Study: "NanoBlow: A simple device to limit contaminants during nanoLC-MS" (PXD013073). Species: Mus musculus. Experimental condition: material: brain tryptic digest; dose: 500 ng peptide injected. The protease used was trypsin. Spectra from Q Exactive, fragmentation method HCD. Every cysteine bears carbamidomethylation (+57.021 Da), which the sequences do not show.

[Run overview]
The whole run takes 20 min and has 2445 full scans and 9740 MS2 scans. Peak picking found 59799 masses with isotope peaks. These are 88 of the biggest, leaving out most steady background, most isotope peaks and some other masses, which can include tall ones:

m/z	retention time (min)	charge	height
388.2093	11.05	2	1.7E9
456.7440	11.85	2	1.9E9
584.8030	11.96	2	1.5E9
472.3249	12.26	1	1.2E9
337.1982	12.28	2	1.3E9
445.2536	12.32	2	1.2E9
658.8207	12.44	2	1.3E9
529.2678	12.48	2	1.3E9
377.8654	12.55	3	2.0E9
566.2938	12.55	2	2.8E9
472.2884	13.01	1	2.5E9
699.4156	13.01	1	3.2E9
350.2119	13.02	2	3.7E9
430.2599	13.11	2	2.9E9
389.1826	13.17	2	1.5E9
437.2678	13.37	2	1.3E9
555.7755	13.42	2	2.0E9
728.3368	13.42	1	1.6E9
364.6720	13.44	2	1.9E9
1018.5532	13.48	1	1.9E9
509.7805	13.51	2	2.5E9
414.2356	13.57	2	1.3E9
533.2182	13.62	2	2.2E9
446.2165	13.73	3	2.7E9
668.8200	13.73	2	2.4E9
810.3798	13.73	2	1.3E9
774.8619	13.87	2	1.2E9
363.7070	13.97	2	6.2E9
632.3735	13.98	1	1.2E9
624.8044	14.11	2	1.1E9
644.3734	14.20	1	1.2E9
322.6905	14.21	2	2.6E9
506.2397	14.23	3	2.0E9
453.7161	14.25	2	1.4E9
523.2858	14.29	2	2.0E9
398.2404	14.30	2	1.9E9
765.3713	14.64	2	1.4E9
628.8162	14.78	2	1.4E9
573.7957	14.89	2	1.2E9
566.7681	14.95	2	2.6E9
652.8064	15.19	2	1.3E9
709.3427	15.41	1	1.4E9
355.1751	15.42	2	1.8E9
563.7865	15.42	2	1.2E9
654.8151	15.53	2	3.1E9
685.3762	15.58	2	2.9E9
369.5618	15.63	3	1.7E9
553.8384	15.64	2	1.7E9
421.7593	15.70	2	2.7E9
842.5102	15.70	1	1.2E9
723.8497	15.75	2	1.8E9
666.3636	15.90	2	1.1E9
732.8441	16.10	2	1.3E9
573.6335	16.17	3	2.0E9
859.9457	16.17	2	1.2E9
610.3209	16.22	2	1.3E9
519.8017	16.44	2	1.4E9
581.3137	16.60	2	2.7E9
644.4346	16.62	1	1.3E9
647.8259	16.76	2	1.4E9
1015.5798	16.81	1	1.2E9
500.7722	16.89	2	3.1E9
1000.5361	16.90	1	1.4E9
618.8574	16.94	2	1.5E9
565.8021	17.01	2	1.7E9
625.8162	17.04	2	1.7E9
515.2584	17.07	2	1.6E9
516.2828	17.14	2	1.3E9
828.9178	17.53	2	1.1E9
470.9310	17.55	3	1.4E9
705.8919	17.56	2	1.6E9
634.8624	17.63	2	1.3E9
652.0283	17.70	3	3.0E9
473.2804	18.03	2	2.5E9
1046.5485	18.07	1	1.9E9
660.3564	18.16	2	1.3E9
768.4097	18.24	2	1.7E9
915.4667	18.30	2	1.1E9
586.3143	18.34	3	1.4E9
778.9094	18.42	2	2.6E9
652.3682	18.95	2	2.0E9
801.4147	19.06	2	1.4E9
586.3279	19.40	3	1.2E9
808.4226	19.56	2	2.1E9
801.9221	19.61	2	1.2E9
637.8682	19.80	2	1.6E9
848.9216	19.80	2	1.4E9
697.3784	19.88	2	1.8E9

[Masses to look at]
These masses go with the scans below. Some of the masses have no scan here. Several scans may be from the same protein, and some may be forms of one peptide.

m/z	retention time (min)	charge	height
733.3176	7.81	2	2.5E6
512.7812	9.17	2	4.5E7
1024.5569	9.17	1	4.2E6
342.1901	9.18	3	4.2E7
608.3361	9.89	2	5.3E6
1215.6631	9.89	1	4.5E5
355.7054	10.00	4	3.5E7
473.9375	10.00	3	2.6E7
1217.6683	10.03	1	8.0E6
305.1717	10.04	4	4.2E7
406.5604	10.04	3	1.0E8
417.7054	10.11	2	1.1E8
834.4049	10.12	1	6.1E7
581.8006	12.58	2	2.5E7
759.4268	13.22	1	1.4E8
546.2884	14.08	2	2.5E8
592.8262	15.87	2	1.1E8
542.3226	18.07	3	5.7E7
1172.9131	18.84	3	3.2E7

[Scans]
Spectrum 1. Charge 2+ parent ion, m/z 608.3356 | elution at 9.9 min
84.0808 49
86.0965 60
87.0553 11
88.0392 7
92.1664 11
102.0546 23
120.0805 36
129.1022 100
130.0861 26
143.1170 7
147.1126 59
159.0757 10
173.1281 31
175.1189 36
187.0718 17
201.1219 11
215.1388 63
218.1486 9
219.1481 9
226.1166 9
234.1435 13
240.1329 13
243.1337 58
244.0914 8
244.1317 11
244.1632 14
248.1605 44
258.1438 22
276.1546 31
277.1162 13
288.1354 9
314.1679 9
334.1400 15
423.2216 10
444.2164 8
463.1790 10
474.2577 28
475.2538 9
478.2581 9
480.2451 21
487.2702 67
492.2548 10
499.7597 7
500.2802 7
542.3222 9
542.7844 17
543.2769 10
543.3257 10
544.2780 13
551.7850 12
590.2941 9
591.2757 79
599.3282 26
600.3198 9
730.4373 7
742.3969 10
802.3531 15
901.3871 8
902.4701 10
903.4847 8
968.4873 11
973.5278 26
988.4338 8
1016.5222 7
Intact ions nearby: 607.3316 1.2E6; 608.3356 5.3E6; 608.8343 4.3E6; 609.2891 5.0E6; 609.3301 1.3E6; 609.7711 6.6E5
Assignment: LEAGDKKPETK
Estimated probability: 0.99
Close rivals: n/a
Protein: NADH dehydrogenase [ubiquinone] iron-sulfur protein 3, mitochondrial (Ndufs3, Q9DCT2)
Peak identities: [(129.1022, "y1-18"), (487.2702, "y9^2"), (215.1388, "a2"), (86.0965, "immonium L/I"), (147.1126, "y1"), (243.1337, "b2"), (84.0808, "immonium K-17"), (248.1605, "y2"), (474.2577, "y4"), (130.0861, "y1-17"), (973.5278, "y9"), (599.3282, "p-18^2"), (102.0546, "immonium E"), (542.7844, "y10-18^2"), (551.7850, "y10^2"), (968.4873, "b9"), (543.2769, "y10-17^2"), (742.3969, "b7"), (478.2581, "y9-18^2"), (314.1679, "b3"), (244.0914, "AGD internal"), (88.0392, "immonium D"), (730.4373, "y6")]

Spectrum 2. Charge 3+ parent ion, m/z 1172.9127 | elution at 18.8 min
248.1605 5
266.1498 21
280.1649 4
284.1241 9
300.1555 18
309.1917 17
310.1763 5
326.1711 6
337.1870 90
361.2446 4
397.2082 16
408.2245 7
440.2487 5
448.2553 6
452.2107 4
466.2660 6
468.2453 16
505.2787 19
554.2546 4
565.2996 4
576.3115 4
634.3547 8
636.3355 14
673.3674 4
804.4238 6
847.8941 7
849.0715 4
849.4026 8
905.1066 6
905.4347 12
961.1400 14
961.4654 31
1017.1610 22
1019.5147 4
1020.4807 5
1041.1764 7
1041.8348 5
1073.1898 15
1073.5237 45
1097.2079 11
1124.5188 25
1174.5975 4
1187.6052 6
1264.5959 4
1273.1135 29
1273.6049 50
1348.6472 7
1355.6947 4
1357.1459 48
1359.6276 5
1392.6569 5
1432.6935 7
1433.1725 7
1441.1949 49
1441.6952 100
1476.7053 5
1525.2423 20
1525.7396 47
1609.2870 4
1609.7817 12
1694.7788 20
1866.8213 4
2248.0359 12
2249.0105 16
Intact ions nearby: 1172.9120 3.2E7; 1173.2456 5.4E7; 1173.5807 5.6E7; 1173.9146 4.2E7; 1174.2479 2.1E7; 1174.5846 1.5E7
Assignment: DLAPAPAPAPAPSLPGNLGDGTLSCRPECSGELTK
Estimated probability: 0.90
Close rivals: n/a
Protein: Microtubule-associated protein 1A (Map1a, Q9QYR6)
Peak identities: [(1441.6952, "y28^2+i"), (337.1870, "APAP internal"), (1273.6049, "y24^2+i"), (1441.1949, "y28^2"), (1357.1459, "y26^2"), (1525.7396, "y30^2+i"), (1073.5237, "y32^3+i"), (1273.1135, "y24^2"), (1124.5188, "y21^2"), (266.1498, "PAP internal"), (1694.7788, "y15"), (1525.2423, "y30^2"), (505.2787, "PAPAPA internal"), (300.1555, "b3"), (397.2082, "b4"), (468.2453, "b5"), (1073.1898, "y32^3"), (636.3355, "b7"), (2248.0359, "y21"), (1609.7817, "y32^2+i"), (1348.6472, "y26-17^2"), (847.8941, "y15^2"), (1432.6935, "y28-17^2"), (1433.1725, "b29-18^2"), (466.2660, "PAPSL internal"), (804.4238, "b9"), (1476.7053, "y29^2"), (1392.6569, "y27^2"), (248.1605, "y2"), (440.2487, "a5"), (565.2996, "b6"), (361.2446, "y3"), (554.2546, "PGNLGD internal"), (1264.5959, "y24-17^2"), (1866.8213, "y17"), (1609.2870, "y32^2")]

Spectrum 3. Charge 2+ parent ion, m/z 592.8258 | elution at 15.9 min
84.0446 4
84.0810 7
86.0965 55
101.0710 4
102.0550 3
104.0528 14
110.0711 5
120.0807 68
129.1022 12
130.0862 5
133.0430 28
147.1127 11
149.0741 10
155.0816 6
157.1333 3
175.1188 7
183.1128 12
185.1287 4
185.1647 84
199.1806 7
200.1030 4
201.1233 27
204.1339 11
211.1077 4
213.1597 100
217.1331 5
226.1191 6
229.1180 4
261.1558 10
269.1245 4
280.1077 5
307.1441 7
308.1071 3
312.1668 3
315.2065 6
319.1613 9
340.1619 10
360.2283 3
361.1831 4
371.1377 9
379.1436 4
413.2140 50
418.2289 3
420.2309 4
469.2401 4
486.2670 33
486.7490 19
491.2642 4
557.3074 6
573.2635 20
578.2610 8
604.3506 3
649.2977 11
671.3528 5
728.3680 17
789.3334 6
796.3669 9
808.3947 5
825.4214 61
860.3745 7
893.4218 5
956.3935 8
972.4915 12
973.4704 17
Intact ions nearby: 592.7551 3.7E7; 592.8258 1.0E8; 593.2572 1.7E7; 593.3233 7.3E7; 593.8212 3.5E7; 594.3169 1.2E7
Assignment: VLFPGNAPQNK
Estimated probability: 0.99
Close rivals: n/a
Protein: Microtubule-associated protein 1A (Map1a, Q9QYR6)
Peak identities: [(213.1597, "b2"), (185.1647, "a2"), (120.0807, "immonium F"), (825.4214, "y8"), (86.0965, "immonium L/I"), (413.2140, "y8^2"), (486.2670, "y4"), (486.7490, "y9^2"), (728.3680, "y7"), (972.4915, "y9"), (129.1022, "y1-18"), (147.1127, "y1"), (340.1619, "PQN internal"), (261.1558, "y2"), (84.0810, "immonium K-17"), (226.1191, "PQ internal"), (155.0816, "PG internal"), (557.3074, "y5"), (671.3528, "y6"), (808.3947, "y8-17"), (130.0862, "y1-17"), (269.1245, "PGN internal"), (101.0710, "immonium Q"), (469.2401, "y4-17"), (84.0446, "immonium Q-17"), (360.2283, "b3")]

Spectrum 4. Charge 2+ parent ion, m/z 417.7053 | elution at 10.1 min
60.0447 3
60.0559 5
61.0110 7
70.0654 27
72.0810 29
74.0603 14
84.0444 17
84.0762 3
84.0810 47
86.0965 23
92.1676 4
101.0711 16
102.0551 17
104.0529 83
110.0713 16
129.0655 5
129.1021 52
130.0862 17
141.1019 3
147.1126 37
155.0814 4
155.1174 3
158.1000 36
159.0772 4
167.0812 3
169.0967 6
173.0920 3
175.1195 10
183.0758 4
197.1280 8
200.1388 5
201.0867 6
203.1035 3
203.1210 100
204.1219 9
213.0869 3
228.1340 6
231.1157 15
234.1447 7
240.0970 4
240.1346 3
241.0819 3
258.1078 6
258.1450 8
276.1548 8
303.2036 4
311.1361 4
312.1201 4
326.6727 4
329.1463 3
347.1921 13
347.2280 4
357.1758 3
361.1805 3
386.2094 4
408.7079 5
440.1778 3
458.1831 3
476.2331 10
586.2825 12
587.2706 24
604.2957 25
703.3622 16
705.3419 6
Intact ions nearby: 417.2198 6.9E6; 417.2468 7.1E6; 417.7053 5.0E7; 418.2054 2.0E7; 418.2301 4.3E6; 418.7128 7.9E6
Assignment: MVQEAEK
Estimated probability: 0.99
Close rivals: n/a
Protein: Heat shock cognate 71 kDa protein (Hspa8, P63017)
Peak identities: [(203.1210, "a2"), (104.0529, "immonium M"), (129.1021, "y1-18"), (84.0810, "immonium K-17"), (147.1126, "y1"), (72.0810, "immonium V"), (604.2957, "y5"), (587.2706, "y5-17"), (130.0862, "y1-17"), (102.0551, "immonium E"), (84.0444, "immonium E-18"), (101.0711, "immonium Q"), (703.3622, "y6"), (231.1157, "b2"), (347.1921, "y3"), (586.2825, "y5-18"), (476.2331, "y4"), (204.1219, "a2+i"), (258.1450, "y2-18"), (276.1548, "y2"), (201.0867, "EA internal"), (258.1078, "QE internal"), (228.1340, "VQ internal"), (200.1388, "VQ-28 internal"), (240.0970, "QE-18 internal"), (183.0758, "EA-18 internal"), (311.1361, "QEA-18 internal"), (329.1463, "QEA internal"), (357.1758, "VQE internal"), (173.0920, "EA-28 internal")]

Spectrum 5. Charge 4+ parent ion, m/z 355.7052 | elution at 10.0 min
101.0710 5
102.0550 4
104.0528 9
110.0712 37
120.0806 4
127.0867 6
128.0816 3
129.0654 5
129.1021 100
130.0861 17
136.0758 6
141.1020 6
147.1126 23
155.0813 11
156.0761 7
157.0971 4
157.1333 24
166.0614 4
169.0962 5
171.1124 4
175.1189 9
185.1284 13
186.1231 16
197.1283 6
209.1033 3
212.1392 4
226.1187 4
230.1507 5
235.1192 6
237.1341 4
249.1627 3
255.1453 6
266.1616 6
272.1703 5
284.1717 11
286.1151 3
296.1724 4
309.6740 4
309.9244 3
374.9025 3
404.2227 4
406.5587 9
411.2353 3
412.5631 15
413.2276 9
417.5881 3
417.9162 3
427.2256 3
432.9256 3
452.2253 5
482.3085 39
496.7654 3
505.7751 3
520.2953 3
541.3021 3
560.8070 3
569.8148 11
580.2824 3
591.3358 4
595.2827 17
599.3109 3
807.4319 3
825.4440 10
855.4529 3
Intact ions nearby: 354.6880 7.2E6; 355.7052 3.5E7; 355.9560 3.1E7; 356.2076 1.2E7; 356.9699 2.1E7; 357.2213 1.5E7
Assignment: IAPGAGKPHAHVHK
Estimated probability: 0.99
Close rivals: n/a
Protein: Inositol polyphosphate-5-phosphatase A (Inpp5a, Q7TNC9)
Peak identities: [(129.1021, "y1-18"), (110.0712, "immonium H"), (157.1333, "a2"), (147.1126, "y1"), (130.0861, "y1-17"), (412.5631, "y12^3"), (185.1284, "b2"), (569.8148, "y11^2"), (284.1717, "y2"), (825.4440, "y7"), (413.2276, "y7^2"), (266.1616, "y2-18"), (296.1724, "y5^2"), (226.1187, "APG internal"), (591.3358, "y5"), (309.6740, "y12^4"), (411.2353, "PGAGK internal"), (309.9244, "y12^4+i"), (520.2953, "y4"), (541.3021, "y10^2")]

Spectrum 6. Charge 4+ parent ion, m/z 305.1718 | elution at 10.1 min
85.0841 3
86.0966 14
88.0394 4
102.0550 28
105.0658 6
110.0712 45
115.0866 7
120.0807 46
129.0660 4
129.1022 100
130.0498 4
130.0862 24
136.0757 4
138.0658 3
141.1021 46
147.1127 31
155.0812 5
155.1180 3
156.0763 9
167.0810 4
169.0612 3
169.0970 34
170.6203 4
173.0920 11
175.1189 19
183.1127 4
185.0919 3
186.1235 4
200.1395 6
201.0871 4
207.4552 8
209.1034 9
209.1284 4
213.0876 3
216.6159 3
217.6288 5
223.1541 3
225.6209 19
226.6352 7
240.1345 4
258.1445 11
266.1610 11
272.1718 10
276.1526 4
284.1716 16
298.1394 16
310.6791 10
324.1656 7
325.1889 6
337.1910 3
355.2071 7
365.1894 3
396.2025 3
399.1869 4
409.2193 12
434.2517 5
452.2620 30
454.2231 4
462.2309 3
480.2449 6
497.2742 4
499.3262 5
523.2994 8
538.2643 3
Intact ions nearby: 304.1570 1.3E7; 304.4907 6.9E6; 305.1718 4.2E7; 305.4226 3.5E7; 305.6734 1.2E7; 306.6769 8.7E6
Assignment: AKPAETPAPAHK
Estimated probability: 0.99
Close rivals: n/a
Protein: Dihydrolipoyllysine-residue succinyltransferase component of 2-oxoglutarate dehydrogenase complex, mitochondrial (Dlst, Q9D2G2)
Peak identities: [(129.1022, "y1-18"), (110.0712, "immonium H"), (147.1127, "y1"), (452.2620, "y4"), (102.0550, "immonium E"), (130.0862, "y1-17"), (284.1716, "y2"), (298.1394, "PAE internal"), (266.1610, "y2-18"), (310.6791, "y6^2"), (523.2994, "y5"), (207.4552, "y6^3"), (226.6352, "y4^2"), (355.2071, "y3"), (200.1395, "b2"), (480.2449, "b5-17"), (434.2517, "y4-18"), (497.2742, "b5"), (183.1127, "b2-17"), (399.1869, "PAET internal"), (240.1345, "b5-18^2")]

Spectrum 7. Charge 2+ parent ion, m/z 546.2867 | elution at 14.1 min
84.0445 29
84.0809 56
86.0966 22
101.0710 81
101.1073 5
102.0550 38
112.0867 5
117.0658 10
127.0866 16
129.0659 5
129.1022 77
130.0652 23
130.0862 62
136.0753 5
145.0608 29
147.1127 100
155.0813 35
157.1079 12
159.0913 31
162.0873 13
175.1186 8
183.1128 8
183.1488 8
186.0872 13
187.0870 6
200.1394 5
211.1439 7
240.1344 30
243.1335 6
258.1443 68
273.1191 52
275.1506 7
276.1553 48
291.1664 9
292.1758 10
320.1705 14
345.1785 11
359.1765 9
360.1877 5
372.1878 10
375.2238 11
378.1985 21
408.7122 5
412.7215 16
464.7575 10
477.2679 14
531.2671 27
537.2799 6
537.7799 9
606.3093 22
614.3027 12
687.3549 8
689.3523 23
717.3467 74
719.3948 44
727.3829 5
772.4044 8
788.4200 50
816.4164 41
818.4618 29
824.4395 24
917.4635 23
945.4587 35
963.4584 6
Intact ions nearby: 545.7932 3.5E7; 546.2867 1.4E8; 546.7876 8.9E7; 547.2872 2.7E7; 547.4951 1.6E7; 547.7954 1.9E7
Assignment: RYPGGWVEK
Estimated probability: 0.99
Close rivals: n/a
Protein: Sodium/potassium-transporting ATPase subunit alpha-2 (Atp1a2, Q6PIE5)
Peak identities: [(147.1127, "y1"), (129.1022, "y1-18"), (717.3467, "b6"), (258.1443, "y2-18"), (130.0862, "y1-17"), (84.0809, "immonium K-17"), (788.4200, "a7"), (276.1553, "y2"), (816.4164, "b7"), (102.0550, "immonium E"), (945.4587, "b8"), (159.0913, "immonium W"), (84.0445, "immonium E-18"), (531.2671, "b5"), (917.4635, "a8"), (689.3523, "a6"), (320.1705, "b2"), (375.2238, "y3"), (292.1758, "a2"), (359.1765, "b6^2"), (772.4044, "y7"), (537.2799, "p-18^2"), (112.0867, "immonium R-17"), (101.1073, "immonium K"), (136.0753, "immonium Y"), (408.7122, "b7^2")]

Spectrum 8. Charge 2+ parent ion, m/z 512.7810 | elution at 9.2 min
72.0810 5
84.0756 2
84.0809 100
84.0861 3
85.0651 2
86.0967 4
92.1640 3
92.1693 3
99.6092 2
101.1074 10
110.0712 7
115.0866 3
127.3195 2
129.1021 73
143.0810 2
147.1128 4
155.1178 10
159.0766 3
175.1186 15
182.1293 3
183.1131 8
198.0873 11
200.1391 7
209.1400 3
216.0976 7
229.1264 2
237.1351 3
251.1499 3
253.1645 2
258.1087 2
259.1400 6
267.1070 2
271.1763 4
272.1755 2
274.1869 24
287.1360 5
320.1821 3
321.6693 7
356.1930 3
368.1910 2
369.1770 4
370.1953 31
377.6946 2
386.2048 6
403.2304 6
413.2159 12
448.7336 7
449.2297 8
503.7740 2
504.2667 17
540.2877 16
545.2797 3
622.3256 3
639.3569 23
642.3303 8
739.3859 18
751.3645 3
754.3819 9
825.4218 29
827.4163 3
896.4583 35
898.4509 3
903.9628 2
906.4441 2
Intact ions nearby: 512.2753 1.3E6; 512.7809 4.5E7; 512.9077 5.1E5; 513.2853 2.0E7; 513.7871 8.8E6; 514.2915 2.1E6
Assignment: KAADVHEVR
Estimated probability: 0.99
Close rivals: n/a
Protein: Pyruvate kinase PKM (Pkm, P52480)
Peak identities: [(84.0809, "immonium K-17"), (896.4583, "y8"), (825.4218, "y7"), (274.1869, "y2"), (639.3569, "y5"), (504.2667, "p-17^2"), (540.2877, "y4"), (175.1186, "y1"), (413.2159, "y7^2"), (101.1074, "a1"), (754.3819, "y6"), (183.1131, "b2-17"), (110.0712, "immonium H"), (448.7336, "y8^2"), (200.1391, "b2"), (403.2304, "y3"), (386.2048, "b4"), (72.0810, "immonium V"), (369.1770, "b4-17"), (271.1763, "b3"), (209.1400, "VH-28 internal"), (622.3256, "b6"), (182.1293, "b2-18"), (320.1821, "y5^2"), (237.1351, "VH internal"), (115.0866, "AA-28 internal"), (258.1087, "AAD internal"), (253.1645, "b3-18"), (368.1910, "b4-18"), (267.1070, "HE internal"), (503.7740, "p-18^2"), (143.0810, "AA internal"), (377.6946, "y6^2")]
Probably co-isolated: ASGAPPGGQQR/2 at m/z 513.26, with b2 159.0766, b3 216.0976, b4 287.1360, y5 545.2797, y6 642.3303, y7 739.3859

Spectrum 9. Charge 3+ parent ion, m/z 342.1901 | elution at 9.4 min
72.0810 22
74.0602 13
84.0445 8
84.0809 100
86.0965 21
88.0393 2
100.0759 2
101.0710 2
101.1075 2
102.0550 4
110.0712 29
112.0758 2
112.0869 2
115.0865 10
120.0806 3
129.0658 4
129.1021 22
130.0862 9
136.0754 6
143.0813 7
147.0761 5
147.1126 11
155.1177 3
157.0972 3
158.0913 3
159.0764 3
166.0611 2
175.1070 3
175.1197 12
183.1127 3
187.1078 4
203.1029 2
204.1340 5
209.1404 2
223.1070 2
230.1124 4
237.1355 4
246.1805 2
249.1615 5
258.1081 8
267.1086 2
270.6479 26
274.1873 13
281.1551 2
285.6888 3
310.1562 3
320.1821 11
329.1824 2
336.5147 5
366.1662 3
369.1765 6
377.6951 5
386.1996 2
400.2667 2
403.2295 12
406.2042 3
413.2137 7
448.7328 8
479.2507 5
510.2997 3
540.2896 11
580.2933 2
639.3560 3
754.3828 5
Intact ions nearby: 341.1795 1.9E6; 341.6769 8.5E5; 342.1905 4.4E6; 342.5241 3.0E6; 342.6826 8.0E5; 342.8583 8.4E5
The same neutral mass as scan 8, at another charge and at about the same time. Shared peaks include that scan's y3, y4, y5, y5^2, y6, y6^2, y7^2 and y8^2.
Assignment: KAADVHEVR
Estimated probability: 0.99
Close rivals: n/a
Protein: Pyruvate kinase PKM (Pkm, P52480)
Peak identities: [(84.0809, "immonium K-17"), (110.0712, "immonium H"), (270.6479, "y4^2"), (72.0810, "immonium V"), (274.1873, "y2"), (403.2295, "y3"), (175.1197, "y1"), (540.2896, "y4"), (320.1821, "y5^2"), (258.1081, "AAD internal"), (84.0445, "immonium E-18"), (448.7328, "y8^2"), (413.2137, "y7^2"), (369.1765, "b4-17"), (377.6951, "y6^2"), (754.3828, "y6"), (336.5147, "p-17^3"), (102.0550, "immonium E"), (183.1127, "b2-17"), (639.3560, "y5"), (158.0913, "y1-17"), (386.1996, "b4"), (112.0869, "immonium R-17"), (88.0393, "immonium D"), (101.1075, "a1")]

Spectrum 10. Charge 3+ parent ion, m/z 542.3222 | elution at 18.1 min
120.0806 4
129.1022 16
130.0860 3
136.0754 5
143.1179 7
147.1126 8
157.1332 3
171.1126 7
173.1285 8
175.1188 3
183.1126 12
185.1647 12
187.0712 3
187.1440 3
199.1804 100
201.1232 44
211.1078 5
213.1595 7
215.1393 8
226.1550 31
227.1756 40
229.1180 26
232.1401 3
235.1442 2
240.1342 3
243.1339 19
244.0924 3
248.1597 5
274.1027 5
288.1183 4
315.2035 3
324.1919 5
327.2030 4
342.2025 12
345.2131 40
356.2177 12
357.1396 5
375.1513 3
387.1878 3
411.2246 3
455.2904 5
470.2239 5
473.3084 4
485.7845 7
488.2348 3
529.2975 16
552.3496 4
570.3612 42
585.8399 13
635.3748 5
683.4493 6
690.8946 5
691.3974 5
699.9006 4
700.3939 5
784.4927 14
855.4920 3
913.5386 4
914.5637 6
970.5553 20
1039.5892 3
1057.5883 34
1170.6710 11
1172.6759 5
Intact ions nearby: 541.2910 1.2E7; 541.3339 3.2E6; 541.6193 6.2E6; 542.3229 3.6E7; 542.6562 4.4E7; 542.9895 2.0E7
Assignment: LLEVLSGETLPKPTK
Estimated probability: 0.99
Close rivals: n/a
Protein: Spectrin beta chain (Sptbn2, Q68FG2)
Peak identities: [(199.1804, "a2"), (201.1232, "LS internal"), (570.3612, "y5"), (227.1756, "b2"), (345.2131, "y3"), (1057.5883, "y10"), (226.1550, "PK internal"), (229.1180, "EV internal"), (970.5553, "y9"), (243.1339, "LE internal"), (529.2975, "y10^2"), (129.1022, "y1-18"), (784.4927, "y7"), (585.8399, "y11^2"), (185.1647, "VL-28 internal"), (356.2177, "b3"), (342.2025, "LEV internal"), (183.1126, "LS-18 internal"), (1170.6710, "y11"), (147.1126, "y1"), (173.1285, "LS-28 internal"), (215.1393, "TL internal"), (213.1595, "VL internal"), (485.7845, "y9^2"), (683.4493, "y6"), (211.1078, "EV-18 internal"), (274.1027, "SGE internal"), (455.2904, "b4"), (691.3974, "y13-18^2+i"), (635.3748, "y12^2"), (324.1919, "LEV-18 internal"), (690.8946, "y13-18^2"), (248.1597, "y2"), (473.3084, "y4"), (327.2030, "y3-18"), (699.9006, "y13^2"), (288.1183, "GET internal"), (913.5386, "y8"), (552.3496, "y5-18"), (375.1513, "SGET internal"), (187.0712, "GE internal"), (130.0860, "y1-17"), (187.1440, "TL-28 internal"), (387.1878, "LSGE internal")]

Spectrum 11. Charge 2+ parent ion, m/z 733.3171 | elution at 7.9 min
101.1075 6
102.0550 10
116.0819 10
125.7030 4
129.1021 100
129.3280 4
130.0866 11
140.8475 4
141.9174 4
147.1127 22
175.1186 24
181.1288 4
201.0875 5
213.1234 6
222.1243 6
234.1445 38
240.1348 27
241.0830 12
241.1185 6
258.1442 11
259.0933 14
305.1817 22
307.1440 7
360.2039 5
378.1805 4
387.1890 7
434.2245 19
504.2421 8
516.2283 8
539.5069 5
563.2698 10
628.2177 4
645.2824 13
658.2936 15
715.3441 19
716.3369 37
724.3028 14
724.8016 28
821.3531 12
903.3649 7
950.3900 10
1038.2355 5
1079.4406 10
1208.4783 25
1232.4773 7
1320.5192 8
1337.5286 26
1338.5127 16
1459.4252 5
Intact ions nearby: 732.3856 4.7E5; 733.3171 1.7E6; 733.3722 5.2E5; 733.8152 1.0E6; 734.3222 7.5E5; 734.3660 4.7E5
Assignment: KEEEEEEEEASK
Estimated probability: 0.99
Close rivals: n/a
Protein: Alpha-internexin (Ina, P46660)
Peak identities: [(129.1021, "y1-18"), (234.1445, "y2"), (724.8016, "p-17^2"), (240.1348, "b2-18"), (1337.5286, "y11"), (1208.4783, "y10"), (305.1817, "y3"), (147.1127, "y1"), (434.2245, "y4"), (724.3028, "p-18^2"), (259.0933, "EE internal"), (645.2824, "b5"), (821.3531, "y7"), (241.0830, "EE-18 internal"), (130.0866, "y1-17"), (258.1442, "b2"), (102.0550, "immonium E"), (563.2698, "y5"), (950.3900, "y8"), (1079.4406, "y9"), (516.2283, "b4"), (387.1890, "b3"), (1232.4773, "b10"), (903.3649, "b7"), (101.1075, "a1"), (241.1185, "b2-17"), (201.0875, "EA internal")]

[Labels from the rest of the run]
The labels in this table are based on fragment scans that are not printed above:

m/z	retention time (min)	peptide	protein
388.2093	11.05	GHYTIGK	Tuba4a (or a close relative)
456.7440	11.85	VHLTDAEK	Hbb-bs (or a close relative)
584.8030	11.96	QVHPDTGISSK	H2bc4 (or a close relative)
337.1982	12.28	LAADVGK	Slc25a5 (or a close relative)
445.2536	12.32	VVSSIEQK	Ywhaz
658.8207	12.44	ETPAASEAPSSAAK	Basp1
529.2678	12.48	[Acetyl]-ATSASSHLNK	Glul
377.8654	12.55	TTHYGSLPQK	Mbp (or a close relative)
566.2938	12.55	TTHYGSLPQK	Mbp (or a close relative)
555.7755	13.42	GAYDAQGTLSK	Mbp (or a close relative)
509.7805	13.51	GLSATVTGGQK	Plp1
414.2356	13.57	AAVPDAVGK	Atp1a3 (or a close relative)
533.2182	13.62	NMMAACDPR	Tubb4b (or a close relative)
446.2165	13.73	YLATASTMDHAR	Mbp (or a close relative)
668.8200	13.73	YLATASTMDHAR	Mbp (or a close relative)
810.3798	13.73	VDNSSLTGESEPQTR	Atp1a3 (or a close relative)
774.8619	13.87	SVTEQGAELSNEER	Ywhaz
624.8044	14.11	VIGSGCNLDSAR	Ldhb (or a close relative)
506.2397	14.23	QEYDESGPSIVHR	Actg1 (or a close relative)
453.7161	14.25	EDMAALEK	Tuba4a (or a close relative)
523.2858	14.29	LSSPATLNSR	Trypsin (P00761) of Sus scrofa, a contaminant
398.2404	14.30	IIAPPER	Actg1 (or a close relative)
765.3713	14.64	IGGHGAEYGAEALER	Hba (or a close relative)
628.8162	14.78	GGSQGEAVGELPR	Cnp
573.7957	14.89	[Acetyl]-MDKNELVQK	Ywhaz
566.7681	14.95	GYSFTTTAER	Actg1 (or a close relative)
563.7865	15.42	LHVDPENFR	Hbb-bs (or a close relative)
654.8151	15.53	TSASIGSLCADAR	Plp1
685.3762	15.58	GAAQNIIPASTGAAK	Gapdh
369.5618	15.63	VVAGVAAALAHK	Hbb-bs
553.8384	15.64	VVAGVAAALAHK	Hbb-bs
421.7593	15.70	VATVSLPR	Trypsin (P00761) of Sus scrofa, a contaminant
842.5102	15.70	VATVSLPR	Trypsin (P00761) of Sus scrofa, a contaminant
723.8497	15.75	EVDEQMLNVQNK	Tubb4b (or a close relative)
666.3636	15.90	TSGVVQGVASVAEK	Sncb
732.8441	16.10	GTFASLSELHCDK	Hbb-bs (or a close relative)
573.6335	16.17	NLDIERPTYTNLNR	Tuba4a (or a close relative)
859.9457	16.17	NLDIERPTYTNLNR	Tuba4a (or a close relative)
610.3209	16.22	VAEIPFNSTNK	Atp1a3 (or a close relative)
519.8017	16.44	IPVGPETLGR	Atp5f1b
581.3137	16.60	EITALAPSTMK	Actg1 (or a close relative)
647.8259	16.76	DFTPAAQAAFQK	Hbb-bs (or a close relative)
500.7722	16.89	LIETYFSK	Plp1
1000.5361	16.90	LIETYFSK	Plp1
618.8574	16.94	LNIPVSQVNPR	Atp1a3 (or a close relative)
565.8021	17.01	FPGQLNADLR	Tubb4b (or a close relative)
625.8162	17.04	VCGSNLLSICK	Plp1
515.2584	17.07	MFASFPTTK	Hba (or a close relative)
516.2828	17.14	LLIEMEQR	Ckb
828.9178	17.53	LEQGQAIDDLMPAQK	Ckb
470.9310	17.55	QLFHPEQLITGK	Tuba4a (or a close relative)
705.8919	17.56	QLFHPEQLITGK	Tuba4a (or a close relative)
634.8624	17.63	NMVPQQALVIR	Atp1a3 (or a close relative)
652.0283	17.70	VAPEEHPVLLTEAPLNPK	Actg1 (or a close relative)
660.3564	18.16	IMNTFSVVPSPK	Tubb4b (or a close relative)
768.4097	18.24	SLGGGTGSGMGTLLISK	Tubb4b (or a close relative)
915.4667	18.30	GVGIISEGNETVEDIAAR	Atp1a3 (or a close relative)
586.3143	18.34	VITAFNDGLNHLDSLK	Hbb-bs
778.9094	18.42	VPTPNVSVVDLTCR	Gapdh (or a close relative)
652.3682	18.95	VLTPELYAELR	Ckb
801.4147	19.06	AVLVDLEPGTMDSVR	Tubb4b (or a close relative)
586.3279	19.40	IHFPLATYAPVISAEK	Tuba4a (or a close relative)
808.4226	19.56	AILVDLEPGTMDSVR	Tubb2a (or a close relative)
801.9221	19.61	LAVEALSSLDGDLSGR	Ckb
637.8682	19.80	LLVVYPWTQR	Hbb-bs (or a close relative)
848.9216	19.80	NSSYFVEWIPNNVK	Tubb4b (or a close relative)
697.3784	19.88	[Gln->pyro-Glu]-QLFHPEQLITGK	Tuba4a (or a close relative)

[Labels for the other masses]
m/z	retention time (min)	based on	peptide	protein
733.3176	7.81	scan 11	KEEEEEEEEASK	Ina
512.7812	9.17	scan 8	KAADVHEVR	Pkm
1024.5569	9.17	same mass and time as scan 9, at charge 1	KAADVHEVR	Pkm
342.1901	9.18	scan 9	KAADVHEVR	Pkm
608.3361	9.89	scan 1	LEAGDKKPETK	Ndufs3
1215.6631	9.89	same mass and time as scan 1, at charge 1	LEAGDKKPETK	Ndufs3
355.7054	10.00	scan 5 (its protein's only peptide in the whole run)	IAPGAGKPHAHVHK	Inpp5a (rests on one peptide)
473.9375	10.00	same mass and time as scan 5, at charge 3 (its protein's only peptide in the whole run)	IAPGAGKPHAHVHK	Inpp5a (rests on one peptide)
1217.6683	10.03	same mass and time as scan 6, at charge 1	AKPAETPAPAHK	Dlst
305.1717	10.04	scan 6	AKPAETPAPAHK	Dlst
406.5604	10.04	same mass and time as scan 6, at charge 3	AKPAETPAPAHK	Dlst
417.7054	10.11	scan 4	MVQEAEK	Hspa8
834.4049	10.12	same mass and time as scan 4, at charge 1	MVQEAEK	Hspa8
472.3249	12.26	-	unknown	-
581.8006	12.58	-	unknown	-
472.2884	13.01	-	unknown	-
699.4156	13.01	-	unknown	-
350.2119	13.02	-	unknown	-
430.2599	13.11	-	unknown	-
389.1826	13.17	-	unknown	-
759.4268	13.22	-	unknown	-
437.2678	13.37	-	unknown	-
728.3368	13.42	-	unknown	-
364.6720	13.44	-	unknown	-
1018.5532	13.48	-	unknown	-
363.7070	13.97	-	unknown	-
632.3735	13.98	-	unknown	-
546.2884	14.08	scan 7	RYPGGWVEK	Atp1a2
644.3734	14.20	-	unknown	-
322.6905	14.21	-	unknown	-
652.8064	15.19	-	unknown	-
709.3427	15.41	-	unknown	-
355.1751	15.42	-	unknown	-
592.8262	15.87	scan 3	VLFPGNAPQNK	Map1a
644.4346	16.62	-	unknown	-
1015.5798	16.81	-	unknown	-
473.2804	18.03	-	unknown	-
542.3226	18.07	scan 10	LLEVLSGETLPKPTK	Sptbn2
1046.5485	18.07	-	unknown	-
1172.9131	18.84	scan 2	DLAPAPAPAPAPSLPGNLGDGTLSCRPECSGELTK	Map1a

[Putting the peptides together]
- Scans 2 and 3: 2 peptides of Microtubule-associated protein 1A (Map1a, Q9QYR6). These scans cover residues 265-275 and 2289-2323 of its 2776 residues.